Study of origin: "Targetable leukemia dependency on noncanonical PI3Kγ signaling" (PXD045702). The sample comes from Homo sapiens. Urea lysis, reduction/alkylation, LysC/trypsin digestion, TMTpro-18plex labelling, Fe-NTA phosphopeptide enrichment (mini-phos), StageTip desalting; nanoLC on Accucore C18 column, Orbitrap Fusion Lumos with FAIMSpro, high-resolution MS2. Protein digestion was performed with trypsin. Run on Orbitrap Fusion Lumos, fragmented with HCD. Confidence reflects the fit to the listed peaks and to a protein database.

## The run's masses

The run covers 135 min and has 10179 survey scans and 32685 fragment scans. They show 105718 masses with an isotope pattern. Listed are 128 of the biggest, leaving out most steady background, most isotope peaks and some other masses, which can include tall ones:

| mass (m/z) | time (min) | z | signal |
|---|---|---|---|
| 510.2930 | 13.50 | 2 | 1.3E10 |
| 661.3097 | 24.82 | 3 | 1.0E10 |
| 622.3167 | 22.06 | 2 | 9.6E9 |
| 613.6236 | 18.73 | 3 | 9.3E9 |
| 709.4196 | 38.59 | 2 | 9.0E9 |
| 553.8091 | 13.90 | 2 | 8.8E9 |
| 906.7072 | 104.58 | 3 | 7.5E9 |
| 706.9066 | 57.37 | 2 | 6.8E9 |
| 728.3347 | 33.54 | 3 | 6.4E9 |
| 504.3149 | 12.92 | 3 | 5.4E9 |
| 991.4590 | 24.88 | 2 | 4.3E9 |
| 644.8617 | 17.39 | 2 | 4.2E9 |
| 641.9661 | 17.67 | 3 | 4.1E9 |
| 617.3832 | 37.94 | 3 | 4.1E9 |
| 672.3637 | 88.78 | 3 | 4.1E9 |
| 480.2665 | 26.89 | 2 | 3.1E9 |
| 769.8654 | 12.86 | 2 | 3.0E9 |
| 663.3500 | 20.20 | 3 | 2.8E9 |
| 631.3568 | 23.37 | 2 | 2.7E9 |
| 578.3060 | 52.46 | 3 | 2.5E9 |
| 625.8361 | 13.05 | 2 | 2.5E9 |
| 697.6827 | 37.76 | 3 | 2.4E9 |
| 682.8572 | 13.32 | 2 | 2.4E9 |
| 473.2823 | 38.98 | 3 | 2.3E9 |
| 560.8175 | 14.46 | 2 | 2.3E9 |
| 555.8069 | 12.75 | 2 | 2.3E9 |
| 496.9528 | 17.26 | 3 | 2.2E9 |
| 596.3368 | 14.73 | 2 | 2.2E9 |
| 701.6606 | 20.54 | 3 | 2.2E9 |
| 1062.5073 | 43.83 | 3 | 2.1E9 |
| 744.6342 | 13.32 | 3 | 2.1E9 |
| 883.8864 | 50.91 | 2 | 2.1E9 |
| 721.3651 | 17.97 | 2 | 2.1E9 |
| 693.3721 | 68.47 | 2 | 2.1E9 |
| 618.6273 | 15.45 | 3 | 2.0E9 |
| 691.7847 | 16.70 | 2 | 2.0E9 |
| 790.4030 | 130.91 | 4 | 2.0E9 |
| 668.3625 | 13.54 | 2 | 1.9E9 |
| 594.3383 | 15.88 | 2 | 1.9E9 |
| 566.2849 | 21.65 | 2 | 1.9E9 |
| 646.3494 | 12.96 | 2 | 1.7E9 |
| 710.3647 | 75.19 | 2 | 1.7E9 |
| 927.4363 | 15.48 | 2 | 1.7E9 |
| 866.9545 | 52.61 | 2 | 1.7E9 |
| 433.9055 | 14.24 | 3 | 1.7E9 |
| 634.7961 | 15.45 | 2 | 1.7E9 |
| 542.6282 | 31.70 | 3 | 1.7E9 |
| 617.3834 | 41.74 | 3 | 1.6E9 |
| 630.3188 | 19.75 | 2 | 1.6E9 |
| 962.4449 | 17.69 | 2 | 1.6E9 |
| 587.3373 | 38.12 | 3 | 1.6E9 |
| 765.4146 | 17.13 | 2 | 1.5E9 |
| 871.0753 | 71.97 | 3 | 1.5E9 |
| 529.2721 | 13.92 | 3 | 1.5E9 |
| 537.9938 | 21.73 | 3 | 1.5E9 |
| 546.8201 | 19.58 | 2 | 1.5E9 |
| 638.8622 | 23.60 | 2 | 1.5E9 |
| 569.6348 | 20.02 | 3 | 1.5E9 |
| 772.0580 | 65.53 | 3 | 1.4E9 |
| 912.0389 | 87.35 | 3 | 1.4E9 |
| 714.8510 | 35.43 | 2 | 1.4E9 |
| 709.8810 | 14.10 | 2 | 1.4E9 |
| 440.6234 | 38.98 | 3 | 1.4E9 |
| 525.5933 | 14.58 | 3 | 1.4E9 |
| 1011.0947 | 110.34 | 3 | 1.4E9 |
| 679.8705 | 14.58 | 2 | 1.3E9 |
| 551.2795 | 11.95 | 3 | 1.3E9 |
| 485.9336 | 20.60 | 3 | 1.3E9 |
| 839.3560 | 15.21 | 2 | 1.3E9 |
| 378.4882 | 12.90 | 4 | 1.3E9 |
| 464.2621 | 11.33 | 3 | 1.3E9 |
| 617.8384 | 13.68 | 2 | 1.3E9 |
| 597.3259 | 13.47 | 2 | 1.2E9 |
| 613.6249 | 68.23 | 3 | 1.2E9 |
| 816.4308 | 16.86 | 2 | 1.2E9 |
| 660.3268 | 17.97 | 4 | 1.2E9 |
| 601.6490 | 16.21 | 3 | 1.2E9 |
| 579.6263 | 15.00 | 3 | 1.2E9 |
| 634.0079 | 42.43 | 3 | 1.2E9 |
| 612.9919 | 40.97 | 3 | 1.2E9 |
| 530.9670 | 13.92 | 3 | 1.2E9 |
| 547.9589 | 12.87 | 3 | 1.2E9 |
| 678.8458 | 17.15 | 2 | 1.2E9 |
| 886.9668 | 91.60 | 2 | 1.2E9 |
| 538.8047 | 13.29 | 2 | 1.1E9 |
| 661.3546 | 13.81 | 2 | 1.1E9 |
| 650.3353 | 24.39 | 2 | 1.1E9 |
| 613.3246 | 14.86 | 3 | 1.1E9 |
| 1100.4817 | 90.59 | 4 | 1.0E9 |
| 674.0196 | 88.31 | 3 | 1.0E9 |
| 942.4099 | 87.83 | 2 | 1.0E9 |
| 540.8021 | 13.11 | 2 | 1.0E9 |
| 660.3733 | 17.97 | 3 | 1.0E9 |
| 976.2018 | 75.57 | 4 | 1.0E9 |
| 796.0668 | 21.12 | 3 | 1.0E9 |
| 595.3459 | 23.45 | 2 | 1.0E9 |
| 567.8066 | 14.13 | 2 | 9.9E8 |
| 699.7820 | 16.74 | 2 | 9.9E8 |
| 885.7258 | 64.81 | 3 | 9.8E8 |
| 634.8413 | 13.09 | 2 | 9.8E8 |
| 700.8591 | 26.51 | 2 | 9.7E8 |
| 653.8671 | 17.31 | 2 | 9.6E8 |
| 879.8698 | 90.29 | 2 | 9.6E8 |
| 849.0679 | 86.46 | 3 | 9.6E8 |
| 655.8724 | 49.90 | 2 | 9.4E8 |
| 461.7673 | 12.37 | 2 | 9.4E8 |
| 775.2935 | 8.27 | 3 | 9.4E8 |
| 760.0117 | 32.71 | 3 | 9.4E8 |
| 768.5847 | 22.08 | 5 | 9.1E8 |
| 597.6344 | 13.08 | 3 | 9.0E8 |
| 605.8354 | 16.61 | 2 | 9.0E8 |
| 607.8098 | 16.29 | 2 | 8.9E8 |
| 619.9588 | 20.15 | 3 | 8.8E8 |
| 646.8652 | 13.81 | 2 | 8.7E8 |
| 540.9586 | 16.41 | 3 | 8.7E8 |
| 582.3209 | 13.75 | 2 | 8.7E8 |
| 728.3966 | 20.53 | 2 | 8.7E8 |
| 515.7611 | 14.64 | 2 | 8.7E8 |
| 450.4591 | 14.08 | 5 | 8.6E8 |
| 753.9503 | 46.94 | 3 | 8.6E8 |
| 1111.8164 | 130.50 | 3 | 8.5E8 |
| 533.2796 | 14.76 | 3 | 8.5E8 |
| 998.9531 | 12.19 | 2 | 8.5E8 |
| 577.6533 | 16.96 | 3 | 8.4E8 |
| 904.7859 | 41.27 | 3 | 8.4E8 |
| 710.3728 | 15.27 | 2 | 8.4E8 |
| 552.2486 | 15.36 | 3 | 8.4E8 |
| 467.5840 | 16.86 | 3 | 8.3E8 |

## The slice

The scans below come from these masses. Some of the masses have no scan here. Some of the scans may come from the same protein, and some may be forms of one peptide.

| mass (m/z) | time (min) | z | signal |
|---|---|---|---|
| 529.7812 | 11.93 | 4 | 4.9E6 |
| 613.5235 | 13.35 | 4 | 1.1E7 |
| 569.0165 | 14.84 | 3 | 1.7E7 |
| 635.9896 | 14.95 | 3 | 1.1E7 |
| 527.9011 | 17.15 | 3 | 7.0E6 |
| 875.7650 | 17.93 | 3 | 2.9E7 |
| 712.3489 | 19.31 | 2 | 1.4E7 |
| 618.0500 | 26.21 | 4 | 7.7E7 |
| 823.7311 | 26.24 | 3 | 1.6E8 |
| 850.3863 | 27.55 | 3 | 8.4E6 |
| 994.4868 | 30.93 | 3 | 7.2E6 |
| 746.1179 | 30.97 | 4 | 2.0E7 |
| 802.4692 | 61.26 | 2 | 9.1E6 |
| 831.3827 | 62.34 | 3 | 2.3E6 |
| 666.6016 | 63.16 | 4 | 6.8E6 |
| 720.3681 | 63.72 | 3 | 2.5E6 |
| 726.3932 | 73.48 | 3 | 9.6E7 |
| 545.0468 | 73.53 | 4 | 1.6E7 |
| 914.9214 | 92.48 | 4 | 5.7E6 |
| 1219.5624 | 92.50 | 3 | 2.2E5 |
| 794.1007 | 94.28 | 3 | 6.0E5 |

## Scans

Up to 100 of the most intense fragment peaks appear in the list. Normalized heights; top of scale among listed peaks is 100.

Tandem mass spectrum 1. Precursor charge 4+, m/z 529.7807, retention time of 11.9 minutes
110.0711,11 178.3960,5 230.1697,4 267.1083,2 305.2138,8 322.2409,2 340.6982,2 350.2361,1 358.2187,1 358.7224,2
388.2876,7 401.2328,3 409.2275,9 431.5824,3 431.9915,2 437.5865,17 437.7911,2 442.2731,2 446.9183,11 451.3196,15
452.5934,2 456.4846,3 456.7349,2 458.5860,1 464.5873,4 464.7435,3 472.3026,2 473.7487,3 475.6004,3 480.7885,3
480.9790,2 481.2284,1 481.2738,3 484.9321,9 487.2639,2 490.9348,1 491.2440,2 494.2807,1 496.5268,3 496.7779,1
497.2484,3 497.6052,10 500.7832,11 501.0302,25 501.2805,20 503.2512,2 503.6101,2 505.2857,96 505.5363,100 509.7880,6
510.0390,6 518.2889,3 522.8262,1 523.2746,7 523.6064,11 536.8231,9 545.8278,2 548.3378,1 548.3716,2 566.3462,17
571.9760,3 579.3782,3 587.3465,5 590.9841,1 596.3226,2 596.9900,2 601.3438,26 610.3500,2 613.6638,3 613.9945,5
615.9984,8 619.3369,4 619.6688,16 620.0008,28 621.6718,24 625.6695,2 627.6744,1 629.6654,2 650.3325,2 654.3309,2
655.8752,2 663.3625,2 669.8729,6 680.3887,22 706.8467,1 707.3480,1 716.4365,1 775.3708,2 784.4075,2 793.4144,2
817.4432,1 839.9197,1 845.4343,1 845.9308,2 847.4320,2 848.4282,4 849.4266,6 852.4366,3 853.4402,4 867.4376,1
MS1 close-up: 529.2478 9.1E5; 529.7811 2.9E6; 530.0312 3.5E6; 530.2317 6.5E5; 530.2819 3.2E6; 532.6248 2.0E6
Top candidate: (+304.21)-HK(+304.21)S(+79.97)EEHNDK(+304.21)
Confidence: very high, 99%
Peak annotations: 110.0711 -> imm(H), 305.2138 -> tag ion, 340.6982 -> y3^2, 409.2275 -> y4^2, 437.7911 -> b2^2, 442.2731 -> b1, 451.3196 -> y1, 464.7435 -> y5-18^2, 472.3026 -> b3-98^2, 473.7487 -> y5^2, 505.2857 -> p-98^4, 505.5363 -> p-98^4 isotope, 536.8231 -> b4-98^2, 548.3378 -> y2-18, 566.3462 -> y2, 601.3438 -> b5-98^2, 650.3325 -> b5^2, 663.3625 -> y3-17, 669.8729 -> b6-98^2, 680.3887 -> y3, 784.4075 -> b8-98^2, 817.4432 -> y4

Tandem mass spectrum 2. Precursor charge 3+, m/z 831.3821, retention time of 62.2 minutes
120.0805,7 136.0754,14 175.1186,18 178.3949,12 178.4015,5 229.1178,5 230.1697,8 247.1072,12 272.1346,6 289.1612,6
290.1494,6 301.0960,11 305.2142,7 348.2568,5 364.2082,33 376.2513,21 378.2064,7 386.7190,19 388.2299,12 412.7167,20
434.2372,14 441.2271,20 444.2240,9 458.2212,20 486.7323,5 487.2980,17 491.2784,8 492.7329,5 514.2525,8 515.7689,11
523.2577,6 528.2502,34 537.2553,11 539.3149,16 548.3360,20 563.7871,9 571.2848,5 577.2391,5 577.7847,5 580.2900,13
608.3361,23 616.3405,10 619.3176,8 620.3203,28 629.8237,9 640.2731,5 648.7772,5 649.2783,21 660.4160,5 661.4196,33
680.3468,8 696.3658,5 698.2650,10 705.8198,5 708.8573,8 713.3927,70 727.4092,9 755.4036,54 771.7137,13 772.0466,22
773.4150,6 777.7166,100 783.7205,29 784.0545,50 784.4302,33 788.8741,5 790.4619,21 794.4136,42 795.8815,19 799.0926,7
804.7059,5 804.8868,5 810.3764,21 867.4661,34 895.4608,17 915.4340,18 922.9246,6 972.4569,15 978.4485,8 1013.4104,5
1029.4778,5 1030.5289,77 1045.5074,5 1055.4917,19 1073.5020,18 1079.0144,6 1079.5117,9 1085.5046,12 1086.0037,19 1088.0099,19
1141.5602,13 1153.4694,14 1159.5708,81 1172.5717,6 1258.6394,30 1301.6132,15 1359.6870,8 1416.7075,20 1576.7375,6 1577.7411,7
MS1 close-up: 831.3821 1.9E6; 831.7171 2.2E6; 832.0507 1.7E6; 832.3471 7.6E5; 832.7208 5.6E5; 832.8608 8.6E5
Top candidate: unknown

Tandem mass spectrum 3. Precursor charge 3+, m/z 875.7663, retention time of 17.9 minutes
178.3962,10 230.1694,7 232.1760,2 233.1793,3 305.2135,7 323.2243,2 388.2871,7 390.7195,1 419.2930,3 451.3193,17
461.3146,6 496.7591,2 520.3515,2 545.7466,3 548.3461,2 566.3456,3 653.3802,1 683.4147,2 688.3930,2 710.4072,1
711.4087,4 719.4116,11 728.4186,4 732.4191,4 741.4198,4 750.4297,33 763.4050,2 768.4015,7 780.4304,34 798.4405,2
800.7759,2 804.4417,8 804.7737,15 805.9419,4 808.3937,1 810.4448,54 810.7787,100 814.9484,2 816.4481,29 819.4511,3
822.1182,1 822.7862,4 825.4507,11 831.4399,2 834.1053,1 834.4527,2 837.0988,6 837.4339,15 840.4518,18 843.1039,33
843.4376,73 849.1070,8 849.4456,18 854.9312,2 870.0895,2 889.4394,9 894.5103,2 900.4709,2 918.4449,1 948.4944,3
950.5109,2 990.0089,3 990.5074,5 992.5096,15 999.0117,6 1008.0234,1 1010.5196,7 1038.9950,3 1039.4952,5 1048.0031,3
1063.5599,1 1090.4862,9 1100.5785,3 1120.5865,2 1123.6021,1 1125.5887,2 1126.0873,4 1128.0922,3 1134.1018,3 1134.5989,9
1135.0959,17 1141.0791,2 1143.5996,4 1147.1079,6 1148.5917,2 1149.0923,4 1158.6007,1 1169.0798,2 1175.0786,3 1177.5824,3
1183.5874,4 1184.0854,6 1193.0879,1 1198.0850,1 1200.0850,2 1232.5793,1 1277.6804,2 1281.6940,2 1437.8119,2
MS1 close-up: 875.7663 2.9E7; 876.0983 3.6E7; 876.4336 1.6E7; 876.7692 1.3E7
Top candidate: (+304.21)-RSYS(+79.97)PDGK(+304.21)ES(+79.97)PSDK(+304.21)
Confidence: very high, 99%
Peak annotations: 305.2135 -> tag ion, 390.7195 -> b4-98^2, 451.3193 -> y1, 461.3146 -> b1, 496.7591 -> b6-98^2, 520.3515 -> a2, 545.7466 -> b6^2, 548.3461 -> b2, 566.3456 -> y2, 653.3802 -> y3, 683.4147 -> a3, 711.4087 -> b3, 719.4116 -> y8-98^2, 732.4191 -> y4-18, 741.4198 -> b8-98^2, 750.4297 -> y4, 768.4015 -> y8^2, 780.4304 -> b4-98, 805.9419 -> b9-98^2, 819.4511 -> y5-98, 825.4507 -> y10-98^2, 843.1039 -> p-98^3, 843.4376 -> p-98^3 isotope, 854.9312 -> b9^2, 870.0895 -> p-17^3, 889.4394 -> b10-98^2, 948.4944 -> y6-98, 992.5096 -> b6-98, 1038.9950 -> b13-98^2, 1039.4952 -> b13-98^2 isotope, 1090.4862 -> b6, 1437.8119 -> y8-98

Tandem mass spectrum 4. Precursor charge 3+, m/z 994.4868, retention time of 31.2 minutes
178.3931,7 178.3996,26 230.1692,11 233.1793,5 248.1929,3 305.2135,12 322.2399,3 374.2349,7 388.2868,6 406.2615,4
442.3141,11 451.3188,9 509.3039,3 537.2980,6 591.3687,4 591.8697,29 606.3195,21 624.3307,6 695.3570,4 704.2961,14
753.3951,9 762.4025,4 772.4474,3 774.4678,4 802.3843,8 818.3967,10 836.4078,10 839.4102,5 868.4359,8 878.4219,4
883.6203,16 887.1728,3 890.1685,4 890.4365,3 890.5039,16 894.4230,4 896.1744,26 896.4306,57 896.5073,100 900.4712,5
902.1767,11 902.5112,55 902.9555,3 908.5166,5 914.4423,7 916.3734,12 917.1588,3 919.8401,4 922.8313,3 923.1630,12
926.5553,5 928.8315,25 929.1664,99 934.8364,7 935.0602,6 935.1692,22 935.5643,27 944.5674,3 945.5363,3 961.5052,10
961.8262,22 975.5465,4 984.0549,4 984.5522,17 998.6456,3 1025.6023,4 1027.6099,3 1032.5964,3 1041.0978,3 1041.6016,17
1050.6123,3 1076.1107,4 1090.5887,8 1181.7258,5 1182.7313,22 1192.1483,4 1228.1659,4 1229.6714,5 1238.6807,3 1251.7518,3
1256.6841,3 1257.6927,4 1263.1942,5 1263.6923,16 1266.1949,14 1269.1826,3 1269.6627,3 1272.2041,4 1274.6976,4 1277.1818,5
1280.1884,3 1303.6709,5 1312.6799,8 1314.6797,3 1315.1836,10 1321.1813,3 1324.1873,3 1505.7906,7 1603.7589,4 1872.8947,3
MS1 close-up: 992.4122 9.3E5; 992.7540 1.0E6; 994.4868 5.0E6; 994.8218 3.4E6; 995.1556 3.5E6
Top candidate: (+304.21)-S(+79.97)YS(+79.97)PDGK(+304.21)ES(+79.97)PSDK(+304.21)K(+304.21)
Confidence: very high, 99%
Peak annotations: 305.2135 -> tag ion, 442.3141 -> y2^2, 451.3188 -> y1, 537.2980 -> b2-98, 591.8697 -> y5^2, 704.2961 -> b3-98, 883.6203 -> y2, 916.3734 -> b5-98, 935.5643 -> y9-98^2, 961.8262 -> p-98^3, 975.5465 -> y9-18^2, 984.5522 -> y9^2, 998.6456 -> y3, 1041.6016 -> y11-98^2, 1090.5887 -> y11^2, 1182.7313 -> y5, 1251.7518 -> y6-98

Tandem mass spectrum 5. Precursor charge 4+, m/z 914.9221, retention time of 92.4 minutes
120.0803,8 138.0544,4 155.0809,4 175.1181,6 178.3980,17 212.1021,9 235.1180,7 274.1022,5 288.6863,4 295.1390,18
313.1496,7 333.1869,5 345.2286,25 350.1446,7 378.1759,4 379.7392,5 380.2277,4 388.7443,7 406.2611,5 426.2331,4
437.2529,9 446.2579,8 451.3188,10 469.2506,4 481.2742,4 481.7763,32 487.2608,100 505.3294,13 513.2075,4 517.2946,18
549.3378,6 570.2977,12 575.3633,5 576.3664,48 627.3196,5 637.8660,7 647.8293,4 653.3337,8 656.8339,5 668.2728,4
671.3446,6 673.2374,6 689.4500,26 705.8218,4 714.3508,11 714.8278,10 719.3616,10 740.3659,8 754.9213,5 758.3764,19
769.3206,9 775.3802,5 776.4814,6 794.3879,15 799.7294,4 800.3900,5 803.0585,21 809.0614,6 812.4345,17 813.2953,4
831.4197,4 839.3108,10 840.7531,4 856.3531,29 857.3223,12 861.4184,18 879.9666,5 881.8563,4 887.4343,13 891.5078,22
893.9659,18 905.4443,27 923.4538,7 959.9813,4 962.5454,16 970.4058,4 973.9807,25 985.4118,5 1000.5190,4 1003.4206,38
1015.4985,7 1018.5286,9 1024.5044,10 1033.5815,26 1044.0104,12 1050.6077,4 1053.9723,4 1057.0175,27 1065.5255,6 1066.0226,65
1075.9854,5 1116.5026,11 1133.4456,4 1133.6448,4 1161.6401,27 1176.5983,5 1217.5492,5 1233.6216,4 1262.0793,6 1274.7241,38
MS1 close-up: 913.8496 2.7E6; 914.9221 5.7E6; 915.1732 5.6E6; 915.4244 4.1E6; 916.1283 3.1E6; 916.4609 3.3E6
Top candidate: (+304.21)-TVAISDAAQLPHDYC(+57.02)TT(+79.97)PGGTLFSTT(+79.97)PGGTR
Confidence: high, 85%
Runners-up: (+304.21)-TVAISDAAQLPHDYC(+57.02)T(+79.97)TPGGTLFSTT(+79.97)PGGTR - very low, 15%
The doubt is over which residue is modified.
Peak annotations (first sequence): 120.0803 -> imm(F), 155.0809 -> int. PG, 175.1181 -> y1, 212.1021 -> int. PGG, 235.1180 -> int. PH, 274.1022 -> int. SDA, 313.1496 -> int. PGGT, 333.1869 -> y3, 350.1446 -> int. PHD, 406.2611 -> b1, 426.2331 -> int. PGGTL, 469.2506 -> y5-18, 487.2608 -> y5, 505.3294 -> b2, 513.2075 -> int. PHDY, 570.2977 -> y6-98, 576.3664 -> b3, 668.2728 -> y6, 671.3446 -> y7-98, 673.2374 -> int. PHDYC(+57.02), 689.4500 -> b4, 705.8218 -> y14-18^2, 714.8278 -> y14^2, 754.9213 -> b12^2, 758.3764 -> y8-98, 769.3206 -> y7, 776.4814 -> b5, 812.4345 -> b13^2, 856.3531 -> y8, 891.5078 -> b6, 893.9659 -> b14^2, 905.4443 -> y9-98, 962.5454 -> b7, 973.9807 -> b15^2, 985.4118 -> y9-18, 1003.4206 -> y9, 1015.4985 -> b16-18^2, 1018.5286 -> y10-98, 1024.5044 -> b16^2, 1033.5815 -> b8, 1066.0226 -> b17-98^2, 1116.5026 -> y10, 1133.6448 -> a9, 1161.6401 -> b9, 1176.5983 -> y12-98, 1217.5492 -> y11, 1233.6216 -> y13-98, 1262.0793 -> b21-18^2, 1274.7241 -> b10

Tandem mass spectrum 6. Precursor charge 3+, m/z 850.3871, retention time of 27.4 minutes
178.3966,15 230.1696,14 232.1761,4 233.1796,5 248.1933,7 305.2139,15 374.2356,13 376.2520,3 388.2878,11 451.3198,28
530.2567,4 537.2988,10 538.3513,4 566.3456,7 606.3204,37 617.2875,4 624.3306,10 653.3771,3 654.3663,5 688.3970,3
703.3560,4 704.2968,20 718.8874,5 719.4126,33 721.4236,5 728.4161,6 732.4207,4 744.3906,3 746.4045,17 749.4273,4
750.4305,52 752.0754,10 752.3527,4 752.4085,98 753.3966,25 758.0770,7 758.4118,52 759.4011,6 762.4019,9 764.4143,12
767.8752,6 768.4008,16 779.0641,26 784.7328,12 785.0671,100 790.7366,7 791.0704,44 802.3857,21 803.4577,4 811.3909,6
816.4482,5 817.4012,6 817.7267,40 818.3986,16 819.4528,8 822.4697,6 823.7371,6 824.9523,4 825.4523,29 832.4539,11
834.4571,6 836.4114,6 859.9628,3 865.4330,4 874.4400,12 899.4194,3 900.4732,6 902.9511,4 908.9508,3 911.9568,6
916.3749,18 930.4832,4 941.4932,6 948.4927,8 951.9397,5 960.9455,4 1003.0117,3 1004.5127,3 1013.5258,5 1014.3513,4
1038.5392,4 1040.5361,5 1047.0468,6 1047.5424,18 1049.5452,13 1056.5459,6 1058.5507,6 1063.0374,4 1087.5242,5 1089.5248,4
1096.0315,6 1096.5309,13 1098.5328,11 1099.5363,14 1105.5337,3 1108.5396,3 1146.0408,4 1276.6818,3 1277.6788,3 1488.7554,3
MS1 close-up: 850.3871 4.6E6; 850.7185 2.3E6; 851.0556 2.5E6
Against scan 3, the neutral mass is about 76.14 Da lighter. Shared peaks include scan 3's y1, y2, y3, y4 and y8^2. Moved by the same mass: that scan's b6 to 1014.3513 (b5 here).
Top candidate: (+304.21)-S(+79.97)YS(+79.97)PDGK(+304.21)ES(+79.97)PSDK(+304.21)
Confidence: very high, 98%
Peak annotations: 305.2139 -> tag ion, 451.3198 -> y1, 537.2988 -> b2-98, 566.3456 -> y2, 653.3771 -> y3, 703.3560 -> b7-98^2, 704.2968 -> b3-98, 719.4126 -> y8-98^2, 732.4207 -> y4-18, 750.4305 -> y4, 759.4011 -> y8-18^2, 767.8752 -> b8-98^2, 768.4008 -> y8^2, 817.4012 -> y9-17^2, 817.7267 -> p-98^3, 819.4528 -> y5-98, 825.4523 -> y10-98^2, 865.4330 -> y10-18^2, 874.4400 -> y10^2, 899.4194 -> y5-18, 908.9508 -> y11-98^2, 916.3749 -> b5-98, 948.4927 -> y6-98, 1014.3513 -> b5

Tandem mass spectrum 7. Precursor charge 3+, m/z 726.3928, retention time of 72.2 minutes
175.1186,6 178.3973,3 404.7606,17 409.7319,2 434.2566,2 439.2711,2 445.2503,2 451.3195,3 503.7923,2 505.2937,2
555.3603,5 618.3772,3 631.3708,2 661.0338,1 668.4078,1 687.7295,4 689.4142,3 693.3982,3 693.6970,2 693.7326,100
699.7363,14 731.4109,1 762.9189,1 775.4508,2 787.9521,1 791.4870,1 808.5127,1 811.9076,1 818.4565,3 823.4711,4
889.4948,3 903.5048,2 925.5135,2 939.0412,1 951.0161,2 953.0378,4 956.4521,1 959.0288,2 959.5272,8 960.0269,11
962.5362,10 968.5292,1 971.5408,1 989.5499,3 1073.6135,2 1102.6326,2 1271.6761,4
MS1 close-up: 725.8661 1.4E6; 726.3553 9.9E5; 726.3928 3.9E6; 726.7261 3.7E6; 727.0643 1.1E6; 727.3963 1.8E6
Top candidate: (+304.21)-EALAEAALES(+79.97)PRPALVR
Confidence: very high, 99%
Peak annotations: 175.1186 -> y1, 404.7606 -> y7^2, 434.2566 -> b1, 439.2711 -> y8-98^2, 503.7923 -> y9-98^2, 505.2937 -> b2, 555.3603 -> y5, 618.3772 -> b3, 631.3708 -> y12-98^2, 689.4142 -> b4, 693.7326 -> p-98^3, 731.4109 -> y14-98^2, 762.9189 -> b12-98^2, 787.9521 -> y15-98^2, 791.4870 -> y7-17, 808.5127 -> y7, 811.9076 -> b12^2, 818.4565 -> b5, 823.4711 -> y16-98^2, 889.4948 -> b6, 903.5048 -> b15-98^2, 953.0378 -> b16-98^2, 1073.6135 -> b8, 1271.6761 -> b10-98

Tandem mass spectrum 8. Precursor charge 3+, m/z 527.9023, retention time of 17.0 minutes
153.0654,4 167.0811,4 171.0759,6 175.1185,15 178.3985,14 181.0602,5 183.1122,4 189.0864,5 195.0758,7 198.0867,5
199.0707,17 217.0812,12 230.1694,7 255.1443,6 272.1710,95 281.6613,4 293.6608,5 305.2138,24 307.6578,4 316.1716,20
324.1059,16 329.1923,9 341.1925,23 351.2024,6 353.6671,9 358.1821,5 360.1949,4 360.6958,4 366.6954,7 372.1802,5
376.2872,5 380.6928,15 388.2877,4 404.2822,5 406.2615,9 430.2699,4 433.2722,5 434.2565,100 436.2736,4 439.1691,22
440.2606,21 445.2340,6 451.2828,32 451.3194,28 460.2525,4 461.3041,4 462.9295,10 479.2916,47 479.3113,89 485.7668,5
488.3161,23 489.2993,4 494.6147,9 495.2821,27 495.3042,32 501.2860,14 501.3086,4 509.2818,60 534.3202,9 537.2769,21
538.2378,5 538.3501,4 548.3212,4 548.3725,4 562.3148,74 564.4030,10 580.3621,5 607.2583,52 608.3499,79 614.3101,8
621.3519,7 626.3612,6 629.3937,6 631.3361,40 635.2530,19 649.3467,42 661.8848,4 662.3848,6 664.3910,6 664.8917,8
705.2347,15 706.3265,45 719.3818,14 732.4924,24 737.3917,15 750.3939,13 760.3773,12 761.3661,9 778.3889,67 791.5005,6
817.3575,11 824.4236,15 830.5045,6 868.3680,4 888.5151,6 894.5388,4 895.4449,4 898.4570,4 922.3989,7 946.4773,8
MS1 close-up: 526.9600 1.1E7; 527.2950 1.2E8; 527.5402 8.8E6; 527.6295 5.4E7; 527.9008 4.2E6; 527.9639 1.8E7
Top candidate: (+304.21)-EQSEVS(+79.97)VS(+79.97)PR
Confidence: very high, 99%
Peak annotations: 175.1185 -> y1, 189.0864 -> int. SE-28, 199.0707 -> int. SE-18, 217.0812 -> int. SE, 255.1443 -> y2-17, 272.1710 -> y2, 305.2138 -> tag ion, 341.1925 -> y3-98, 353.6671 -> y6-98^2, 406.2615 -> a1, 434.2565 -> b1, 439.1691 -> y3, 440.2606 -> y4-98, 534.3202 -> a2, 538.2378 -> y4, 562.3148 -> b2, 607.2583 -> y5-98, 621.3519 -> a3, 631.3361 -> b3-18, 649.3467 -> b3, 705.2347 -> y5, 706.3265 -> y6-98, 750.3939 -> a4, 760.3773 -> b4-18, 761.3661 -> b4-17, 778.3889 -> b4, 922.3989 -> y8-98, 946.4773 -> b6-98

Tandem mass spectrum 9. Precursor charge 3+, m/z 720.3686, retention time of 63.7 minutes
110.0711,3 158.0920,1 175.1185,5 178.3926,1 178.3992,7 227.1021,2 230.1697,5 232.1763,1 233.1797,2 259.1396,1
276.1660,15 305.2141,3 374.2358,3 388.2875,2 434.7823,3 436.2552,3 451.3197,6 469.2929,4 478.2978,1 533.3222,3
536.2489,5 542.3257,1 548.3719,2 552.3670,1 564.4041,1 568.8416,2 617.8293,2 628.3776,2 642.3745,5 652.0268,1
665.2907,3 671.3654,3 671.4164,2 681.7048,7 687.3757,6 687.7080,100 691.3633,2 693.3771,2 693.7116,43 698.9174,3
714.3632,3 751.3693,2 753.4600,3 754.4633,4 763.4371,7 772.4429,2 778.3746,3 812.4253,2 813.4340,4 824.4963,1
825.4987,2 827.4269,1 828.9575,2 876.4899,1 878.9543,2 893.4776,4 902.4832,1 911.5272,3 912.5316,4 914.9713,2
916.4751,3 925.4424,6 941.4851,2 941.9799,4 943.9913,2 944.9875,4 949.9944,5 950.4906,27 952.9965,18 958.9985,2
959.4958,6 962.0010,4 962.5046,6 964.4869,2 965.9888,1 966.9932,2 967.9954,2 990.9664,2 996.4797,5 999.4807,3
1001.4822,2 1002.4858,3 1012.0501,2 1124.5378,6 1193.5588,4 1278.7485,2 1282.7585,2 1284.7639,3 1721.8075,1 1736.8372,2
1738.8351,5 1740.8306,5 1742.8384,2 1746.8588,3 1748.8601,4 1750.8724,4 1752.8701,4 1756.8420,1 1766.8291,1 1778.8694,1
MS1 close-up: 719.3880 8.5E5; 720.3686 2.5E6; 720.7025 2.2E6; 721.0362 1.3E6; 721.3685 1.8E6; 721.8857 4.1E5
Top candidate: (+304.21)-MK(+304.21)S(+79.97)QAFIEMETR
Confidence: very high, 99%
Peak annotations: 158.0920 -> y1-17, 175.1185 -> y1, 259.1396 -> y2-17, 276.1660 -> y2, 305.2141 -> tag ion, 434.7823 -> b2^2, 436.2552 -> b1, 469.2929 -> b3-98^2, 533.3222 -> b4-98^2, 536.2489 -> y4, 568.8416 -> b5-98^2, 617.8293 -> b5^2, 642.3745 -> b6-98^2, 665.2907 -> y5, 687.7080 -> p-98^3, 691.3633 -> b6^2, 698.9174 -> b7-98^2, 714.3632 -> p-18^3, 763.4371 -> b8-98^2, 778.3746 -> y6, 812.4253 -> b8^2, 813.4340 -> y11-98^2, 828.9575 -> b9-98^2, 893.4776 -> b10-98^2, 925.4424 -> y7, 996.4797 -> y8, 1124.5378 -> y9, 1193.5588 -> y10-98

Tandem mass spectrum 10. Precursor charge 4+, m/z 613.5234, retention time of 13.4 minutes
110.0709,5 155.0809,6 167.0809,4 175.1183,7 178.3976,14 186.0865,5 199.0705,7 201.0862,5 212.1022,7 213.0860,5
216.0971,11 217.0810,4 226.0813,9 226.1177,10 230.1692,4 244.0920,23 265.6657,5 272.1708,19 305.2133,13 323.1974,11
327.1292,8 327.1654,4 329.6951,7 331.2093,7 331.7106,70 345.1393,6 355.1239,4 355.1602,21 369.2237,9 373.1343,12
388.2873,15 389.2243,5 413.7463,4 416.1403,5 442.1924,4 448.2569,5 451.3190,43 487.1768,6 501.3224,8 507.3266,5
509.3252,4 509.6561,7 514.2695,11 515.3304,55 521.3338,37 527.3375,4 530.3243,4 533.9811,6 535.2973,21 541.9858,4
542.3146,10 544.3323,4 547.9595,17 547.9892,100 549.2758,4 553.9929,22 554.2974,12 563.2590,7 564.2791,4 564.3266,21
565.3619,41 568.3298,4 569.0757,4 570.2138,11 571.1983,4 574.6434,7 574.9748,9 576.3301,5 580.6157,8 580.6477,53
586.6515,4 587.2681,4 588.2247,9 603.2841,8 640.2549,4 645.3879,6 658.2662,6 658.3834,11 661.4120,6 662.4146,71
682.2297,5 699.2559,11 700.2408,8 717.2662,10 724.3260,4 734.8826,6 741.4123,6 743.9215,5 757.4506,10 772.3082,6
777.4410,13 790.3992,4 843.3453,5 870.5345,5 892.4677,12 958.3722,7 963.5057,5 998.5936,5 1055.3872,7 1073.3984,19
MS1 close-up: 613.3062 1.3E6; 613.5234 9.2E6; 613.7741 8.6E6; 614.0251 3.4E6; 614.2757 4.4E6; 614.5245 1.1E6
Top candidate: NEENTEPGAESSENADDPNK(+304.21)
Confidence: very high, 99%
Peak annotations: 216.0971 -> a2, 226.0813 -> b2-18, 226.1177 -> int. PGA, 244.0920 -> b2, 305.2133 -> tag ion, 323.1974 -> y3-17^2, 327.1292 -> int. DPN, 331.7106 -> y3^2, 345.1393 -> a3, 355.1239 -> b3-18, 355.1602 -> int. EPGA, 373.1343 -> b3, 389.2243 -> y4^2, 416.1403 -> int. NADD, 442.1924 -> int. NTEP, 451.3190 -> y1, 487.1768 -> b4, 565.3619 -> y2, 570.2138 -> b5-18, 571.1983 -> b5-17, 588.2247 -> b5, 645.3879 -> y3-17, 662.4146 -> y3, 699.2559 -> b6-18, 700.2408 -> b6-17, 717.2662 -> b6, 777.4410 -> y4, 892.4677 -> y5, 963.5057 -> y6

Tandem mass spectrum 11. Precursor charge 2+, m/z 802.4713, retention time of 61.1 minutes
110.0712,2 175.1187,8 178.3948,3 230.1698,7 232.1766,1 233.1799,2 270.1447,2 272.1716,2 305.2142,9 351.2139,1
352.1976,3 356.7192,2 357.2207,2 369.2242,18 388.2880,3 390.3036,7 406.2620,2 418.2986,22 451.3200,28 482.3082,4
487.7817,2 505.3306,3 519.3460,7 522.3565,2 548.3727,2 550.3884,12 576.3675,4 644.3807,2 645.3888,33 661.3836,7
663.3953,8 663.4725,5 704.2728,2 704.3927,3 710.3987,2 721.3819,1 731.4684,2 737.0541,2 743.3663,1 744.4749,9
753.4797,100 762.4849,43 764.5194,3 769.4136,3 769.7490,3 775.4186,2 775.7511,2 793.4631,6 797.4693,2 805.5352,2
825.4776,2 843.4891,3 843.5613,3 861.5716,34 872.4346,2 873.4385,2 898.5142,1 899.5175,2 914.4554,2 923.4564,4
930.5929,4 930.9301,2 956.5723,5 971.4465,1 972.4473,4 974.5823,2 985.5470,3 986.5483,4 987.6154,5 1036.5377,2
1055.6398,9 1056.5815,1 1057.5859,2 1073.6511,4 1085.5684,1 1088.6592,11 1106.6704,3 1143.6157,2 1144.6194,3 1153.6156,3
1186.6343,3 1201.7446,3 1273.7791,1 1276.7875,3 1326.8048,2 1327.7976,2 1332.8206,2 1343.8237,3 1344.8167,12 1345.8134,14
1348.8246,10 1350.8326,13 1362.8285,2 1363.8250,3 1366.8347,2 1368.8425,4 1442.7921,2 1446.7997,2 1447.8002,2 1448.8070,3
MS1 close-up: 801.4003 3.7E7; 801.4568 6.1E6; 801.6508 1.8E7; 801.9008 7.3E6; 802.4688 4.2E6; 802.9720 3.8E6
Top candidate: (+304.21)-ITGS(+79.97)PTLVK(+304.21)
Confidence: very high, 99%
Peak annotations: 305.2142 -> tag ion, 390.3036 -> a1, 418.2986 -> b1, 451.3200 -> y1, 519.3460 -> b2, 548.3727 -> a3, 550.3884 -> y2, 576.3675 -> b3, 645.3888 -> b4-98, 663.4725 -> y3, 743.3663 -> b4, 753.4797 -> p-98^2, 764.5194 -> y4, 793.4631 -> p-18^2, 843.4891 -> b6-98, 843.5613 -> y5-18, 861.5716 -> y5, 923.4564 -> b6-18, 930.5929 -> y6-98, 956.5723 -> b7-98, 987.6154 -> y7-98, 1036.5377 -> b7-18, 1055.6398 -> b8-98, 1088.6592 -> y8-98, 1153.6156 -> b8, 1186.6343 -> y8

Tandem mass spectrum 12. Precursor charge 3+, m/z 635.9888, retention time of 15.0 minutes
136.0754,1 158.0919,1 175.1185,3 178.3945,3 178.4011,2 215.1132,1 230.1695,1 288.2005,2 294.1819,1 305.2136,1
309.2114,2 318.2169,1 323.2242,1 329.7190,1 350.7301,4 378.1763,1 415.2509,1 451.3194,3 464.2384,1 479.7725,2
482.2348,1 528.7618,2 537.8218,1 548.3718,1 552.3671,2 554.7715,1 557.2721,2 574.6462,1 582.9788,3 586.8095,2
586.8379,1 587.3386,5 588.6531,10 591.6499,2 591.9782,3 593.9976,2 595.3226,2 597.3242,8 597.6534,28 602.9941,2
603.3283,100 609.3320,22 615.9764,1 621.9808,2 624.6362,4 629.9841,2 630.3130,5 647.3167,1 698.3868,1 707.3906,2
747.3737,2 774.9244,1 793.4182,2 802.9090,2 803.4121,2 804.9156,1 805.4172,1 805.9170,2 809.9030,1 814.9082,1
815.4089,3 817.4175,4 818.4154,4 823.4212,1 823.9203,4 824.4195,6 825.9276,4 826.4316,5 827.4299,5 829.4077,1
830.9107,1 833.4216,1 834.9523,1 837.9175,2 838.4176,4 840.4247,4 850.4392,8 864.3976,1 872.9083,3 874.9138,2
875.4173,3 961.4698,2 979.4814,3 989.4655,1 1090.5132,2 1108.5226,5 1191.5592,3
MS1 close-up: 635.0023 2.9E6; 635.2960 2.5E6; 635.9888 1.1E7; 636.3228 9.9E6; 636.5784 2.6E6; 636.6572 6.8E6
Top candidate: (+304.21)-RRT(+79.97)EEGPTLSYGR
Confidence: very high, 99%
Peak annotations: 136.0754 -> imm(Y), 158.0919 -> y1-17, 175.1185 -> y1, 215.1132 -> y2-17, 305.2136 -> tag ion, 309.2114 -> b2^2, 350.7301 -> b3-98^2, 378.1763 -> y3-17, 415.2509 -> b4-98^2, 464.2384 -> b4^2, 479.7725 -> b5-98^2, 482.2348 -> y4, 528.7618 -> b5^2, 554.7715 -> y10^2, 557.2721 -> b6^2, 595.3226 -> y5, 603.3283 -> p-98^3, 629.9841 -> p-18^3, 630.3130 -> p-17^3, 647.3167 -> b8-18^2, 707.3906 -> b10-98^2, 747.3737 -> b10-18^2, 793.4182 -> y7, 833.4216 -> y8-17, 837.9175 -> b11^2, 838.4176 -> b11^2 isotope, 850.4392 -> y8, 961.4698 -> y9-18, 979.4814 -> y9, 1090.5132 -> y10-18, 1108.5226 -> y10, 1191.5592 -> y11-98

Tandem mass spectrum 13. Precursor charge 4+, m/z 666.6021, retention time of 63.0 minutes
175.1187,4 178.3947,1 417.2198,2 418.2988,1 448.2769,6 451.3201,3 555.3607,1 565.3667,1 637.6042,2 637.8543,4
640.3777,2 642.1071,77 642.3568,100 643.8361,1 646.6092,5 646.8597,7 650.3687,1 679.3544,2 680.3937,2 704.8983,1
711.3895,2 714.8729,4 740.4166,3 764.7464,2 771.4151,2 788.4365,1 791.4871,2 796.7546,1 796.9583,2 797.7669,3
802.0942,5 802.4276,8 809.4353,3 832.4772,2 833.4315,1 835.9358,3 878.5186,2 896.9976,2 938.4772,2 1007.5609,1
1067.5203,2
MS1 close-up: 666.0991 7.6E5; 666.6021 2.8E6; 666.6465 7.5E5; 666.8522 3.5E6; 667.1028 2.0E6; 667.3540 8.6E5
Top candidate: (+304.21)-ENS(+79.97)REALAEAALESPRPALVR
Confidence: very high, 99%
Peak annotations: 175.1187 -> y1, 448.2769 -> y8^2, 555.3607 -> y5, 640.3777 -> y12^2, 642.1071 -> p-98^4, 642.3568 -> p-98^4 isotope, 643.8361 -> b9-98^2, 650.3687 -> y18^3, 679.3544 -> b10-98^2, 704.8983 -> y13^2, 714.8729 -> b11-98^2, 740.4166 -> y14^2, 771.4151 -> b12-98^2, 791.4871 -> y7-17, 796.9583 -> y15^2, 832.4772 -> y16^2, 835.9358 -> b13-98^2, 878.5186 -> y8-17, 896.9976 -> y17^2, 1007.5609 -> y9-17

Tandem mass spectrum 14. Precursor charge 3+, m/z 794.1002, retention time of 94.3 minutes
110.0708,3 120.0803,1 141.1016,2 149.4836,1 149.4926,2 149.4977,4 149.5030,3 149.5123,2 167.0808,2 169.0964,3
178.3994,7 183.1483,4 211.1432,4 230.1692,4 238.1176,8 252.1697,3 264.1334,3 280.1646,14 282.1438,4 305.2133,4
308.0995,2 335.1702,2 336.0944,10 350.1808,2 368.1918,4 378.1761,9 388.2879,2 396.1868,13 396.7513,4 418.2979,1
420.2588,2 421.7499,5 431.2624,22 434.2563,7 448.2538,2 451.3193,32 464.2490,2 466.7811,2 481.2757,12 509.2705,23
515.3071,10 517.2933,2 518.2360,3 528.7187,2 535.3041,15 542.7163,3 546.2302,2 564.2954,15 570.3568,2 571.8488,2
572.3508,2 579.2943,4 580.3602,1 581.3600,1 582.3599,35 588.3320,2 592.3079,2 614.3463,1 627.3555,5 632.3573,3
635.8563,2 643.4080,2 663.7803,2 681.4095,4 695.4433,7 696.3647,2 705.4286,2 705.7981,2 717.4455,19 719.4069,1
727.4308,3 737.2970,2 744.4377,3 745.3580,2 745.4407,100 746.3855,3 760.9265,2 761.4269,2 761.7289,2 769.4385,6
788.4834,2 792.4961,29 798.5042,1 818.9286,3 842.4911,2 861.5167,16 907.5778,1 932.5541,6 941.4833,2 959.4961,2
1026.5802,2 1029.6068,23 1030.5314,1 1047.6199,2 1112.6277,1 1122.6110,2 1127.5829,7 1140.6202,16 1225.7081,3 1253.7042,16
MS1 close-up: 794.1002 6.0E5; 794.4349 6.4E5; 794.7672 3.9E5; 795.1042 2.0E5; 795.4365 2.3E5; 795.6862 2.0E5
Top candidate: (+304.21)-ETPLPPSNLPAS(+79.97)PLMK(+304.21)
Confidence: very high, 99%
Peak annotations: 141.1016 -> int. PA-28, 169.0964 -> int. PA, 183.1483 -> int. PL-28, 211.1432 -> int. PL, 264.1334 -> int. PPS-18, 282.1438 -> int. PPS, 305.2133 -> tag ion, 336.0944 -> int. PAS(+79.97), 396.1868 -> int. PPSN, 396.7513 -> y4^2, 431.2624 -> y5-98^2, 434.2563 -> b1, 451.3193 -> y1, 466.7811 -> y6-98^2, 509.2705 -> int. PPSNL, 515.3071 -> y7-98^2, 517.2933 -> b2-18, 535.3041 -> b2, 546.2302 -> int. PAS(+79.97)PL, 564.2954 -> y7^2, 571.8488 -> y8-98^2, 572.3508 -> y8-98^2 isotope, 582.3599 -> y2, 614.3463 -> b3-18, 632.3573 -> b3, 695.4433 -> y3, 717.4455 -> a4, 727.4308 -> b4-18, 745.4407 -> b4, 769.4385 -> y12-98^2, 792.4961 -> y4, 842.4911 -> b5, 861.5167 -> y5-98, 932.5541 -> y6-98, 941.4833 -> y5-18, 959.4961 -> y5, 1026.5802 -> b7, 1029.6068 -> y7-98, 1030.5314 -> y6, 1112.6277 -> a8, 1122.6110 -> b8-18, 1127.5829 -> y7, 1140.6202 -> b8, 1225.7081 -> a9, 1253.7042 -> b9

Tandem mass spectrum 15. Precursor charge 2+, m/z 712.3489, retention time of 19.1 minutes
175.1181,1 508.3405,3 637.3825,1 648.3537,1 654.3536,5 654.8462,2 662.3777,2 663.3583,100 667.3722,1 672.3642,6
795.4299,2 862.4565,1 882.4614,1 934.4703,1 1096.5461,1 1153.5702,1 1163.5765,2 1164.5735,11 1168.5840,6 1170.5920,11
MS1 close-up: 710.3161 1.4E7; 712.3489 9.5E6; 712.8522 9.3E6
Top candidate: (+304.21)-SFQQSS(+79.97)LSR
Confidence: low, 55%
Runners-up: (+304.21)-SFQQSSLS(+79.97)R - low, 40%
The doubt is over which residue is modified.
Peak annotations (first sequence): 175.1181 -> y1, 663.3583 -> p-98^2, 667.3722 -> b3, 795.4299 -> b4, 882.4614 -> b5, 934.4703 -> y8-98

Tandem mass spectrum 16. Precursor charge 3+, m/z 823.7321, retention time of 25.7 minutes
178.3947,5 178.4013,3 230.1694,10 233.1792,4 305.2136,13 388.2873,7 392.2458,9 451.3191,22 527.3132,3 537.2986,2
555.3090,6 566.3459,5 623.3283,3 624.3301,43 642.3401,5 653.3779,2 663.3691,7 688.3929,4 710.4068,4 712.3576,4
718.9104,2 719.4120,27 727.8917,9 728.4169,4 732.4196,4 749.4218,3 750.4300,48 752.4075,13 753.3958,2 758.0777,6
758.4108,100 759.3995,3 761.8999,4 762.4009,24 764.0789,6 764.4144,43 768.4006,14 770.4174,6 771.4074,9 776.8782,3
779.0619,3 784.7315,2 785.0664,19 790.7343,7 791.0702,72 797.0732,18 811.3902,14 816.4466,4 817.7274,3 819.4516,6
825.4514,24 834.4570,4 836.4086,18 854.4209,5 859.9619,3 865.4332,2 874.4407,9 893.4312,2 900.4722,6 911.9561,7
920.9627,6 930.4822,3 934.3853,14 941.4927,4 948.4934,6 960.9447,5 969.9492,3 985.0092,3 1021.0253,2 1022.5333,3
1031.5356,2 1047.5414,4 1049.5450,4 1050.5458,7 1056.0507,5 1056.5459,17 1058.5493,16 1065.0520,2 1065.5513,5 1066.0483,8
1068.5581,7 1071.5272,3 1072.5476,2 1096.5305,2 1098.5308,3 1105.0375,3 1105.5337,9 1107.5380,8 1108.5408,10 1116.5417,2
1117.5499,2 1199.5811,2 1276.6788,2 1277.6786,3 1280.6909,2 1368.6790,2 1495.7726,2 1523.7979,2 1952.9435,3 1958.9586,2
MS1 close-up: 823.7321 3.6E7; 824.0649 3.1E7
Compared with scan 6, the neutral mass is about 79.97 Da lighter. Shared peaks include scan 6's y1, y2, y3, y4, y8^2 and y10^2. Moved by the same mass: that scan's b5 to 934.3853.
Top candidate: (+304.21)-SYS(+79.97)PDGK(+304.21)ES(+79.97)PSDK(+304.21)
Confidence: very high, 99%
Peak annotations: 305.2136 -> tag ion, 392.2458 -> b1, 451.3191 -> y1, 527.3132 -> a2, 537.2986 -> b2-18, 555.3090 -> b2, 566.3459 -> y2, 624.3301 -> b3-98, 653.3779 -> y3, 663.3691 -> b7-98^2, 712.3576 -> b7^2, 719.4120 -> y8-98^2, 727.8917 -> b8-98^2, 732.4196 -> y4-18, 750.4300 -> y4, 759.3995 -> y8-18^2, 768.4006 -> y8^2, 776.8782 -> b8^2, 791.0702 -> p-98^3, 811.3902 -> b9-98^2, 817.7274 -> p-18^3, 819.4516 -> y5-98, 825.4514 -> y10-98^2, 836.4086 -> b5-98, 865.4332 -> y10-18^2, 874.4407 -> y10^2, 893.4312 -> b6-98, 934.3853 -> b5, 948.4934 -> y6-98, 960.9447 -> b12-98^2

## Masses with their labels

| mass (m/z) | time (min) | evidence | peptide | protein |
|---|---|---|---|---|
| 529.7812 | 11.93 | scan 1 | (+304.21)-HK(+304.21)S(+79.97)EEHNDK(+304.21) | RSRC2 |
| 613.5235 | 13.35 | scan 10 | NEENTEPGAESSENADDPNK(+304.21) | MATR3 |
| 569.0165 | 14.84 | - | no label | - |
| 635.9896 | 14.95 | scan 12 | (+304.21)-RRT(+79.97)EEGPTLSYGR | MATR3 |
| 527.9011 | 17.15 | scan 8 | (+304.21)-EQSEVS(+79.97)VS(+79.97)PR | RSRC2 |
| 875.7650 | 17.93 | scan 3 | (+304.21)-RSYS(+79.97)PDGK(+304.21)ES(+79.97)PSDK(+304.21) | MATR3 |
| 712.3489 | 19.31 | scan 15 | (+304.21)-SFQQSS(+79.97)LSR (site uncertain) | MATR3 |
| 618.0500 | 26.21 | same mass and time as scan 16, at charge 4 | (+304.21)-SYS(+79.97)PDGK(+304.21)ES(+79.97)PSDK(+304.21) | MATR3 |
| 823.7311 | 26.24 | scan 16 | (+304.21)-SYS(+79.97)PDGK(+304.21)ES(+79.97)PSDK(+304.21) | MATR3 |
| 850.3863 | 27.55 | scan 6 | (+304.21)-S(+79.97)YS(+79.97)PDGK(+304.21)ES(+79.97)PSDK(+304.21) | MATR3 |
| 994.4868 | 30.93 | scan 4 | (+304.21)-S(+79.97)YS(+79.97)PDGK(+304.21)ES(+79.97)PSDK(+304.21)K(+304.21) | MATR3 |
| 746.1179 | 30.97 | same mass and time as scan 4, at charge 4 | (+304.21)-S(+79.97)YS(+79.97)PDGK(+304.21)ES(+79.97)PSDK(+304.21)K(+304.21) | MATR3 |
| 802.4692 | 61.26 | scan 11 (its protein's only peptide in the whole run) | (+304.21)-ITGS(+79.97)PTLVK(+304.21) | FOXP2 (rests on one peptide) |
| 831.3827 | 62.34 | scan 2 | no label | - |
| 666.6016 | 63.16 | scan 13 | (+304.21)-ENS(+79.97)REALAEAALESPRPALVR | NHERF1 |
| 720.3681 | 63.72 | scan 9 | (+304.21)-MK(+304.21)S(+79.97)QAFIEMETR | MATR3 |
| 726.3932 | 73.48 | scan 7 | (+304.21)-EALAEAALES(+79.97)PRPALVR | NHERF1 |
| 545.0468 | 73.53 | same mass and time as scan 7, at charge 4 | (+304.21)-EALAEAALES(+79.97)PRPALVR | NHERF1 |
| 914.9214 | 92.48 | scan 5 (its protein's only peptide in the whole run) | (+304.21)-TVAISDAAQLPHDYC(+57.02)TT(+79.97)PGGTLFSTT(+79.97)PGGTR (site uncertain) | EIF4EBP2 (rests on one peptide) |
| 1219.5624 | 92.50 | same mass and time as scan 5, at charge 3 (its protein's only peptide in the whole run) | (+304.21)-TVAISDAAQLPHDYC(+57.02)TT(+79.97)PGGTLFSTT(+79.97)PGGTR (site uncertain) | EIF4EBP2 (rests on one peptide) |
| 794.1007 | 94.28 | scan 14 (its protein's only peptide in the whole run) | (+304.21)-ETPLPPSNLPAS(+79.97)PLMK(+304.21) | TRIM13 (rests on one peptide) |

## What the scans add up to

- Scans 1 and 8: 2 peptides of Arginine/serine-rich coiled-coil protein 2 (RSRC2, Q7L4I2). These scans cover residues 25-34 and 83-91 of its 434 residues.
- Scans 3, 4, 6, 9, 10, 12, 15 and 16: 7 peptides of Matrin-3 (MATR3, P43243). These scans cover residues 4-12, 148-160, 531-542, 595-609 and 737-756 of its 847 residues.
- Scans 7 and 13: 2 peptides of Na(+)/H(+) exchange regulatory cofactor NHE-RF1 (NHERF1, O14745). These scans cover residues 267-287 of its 358 residues.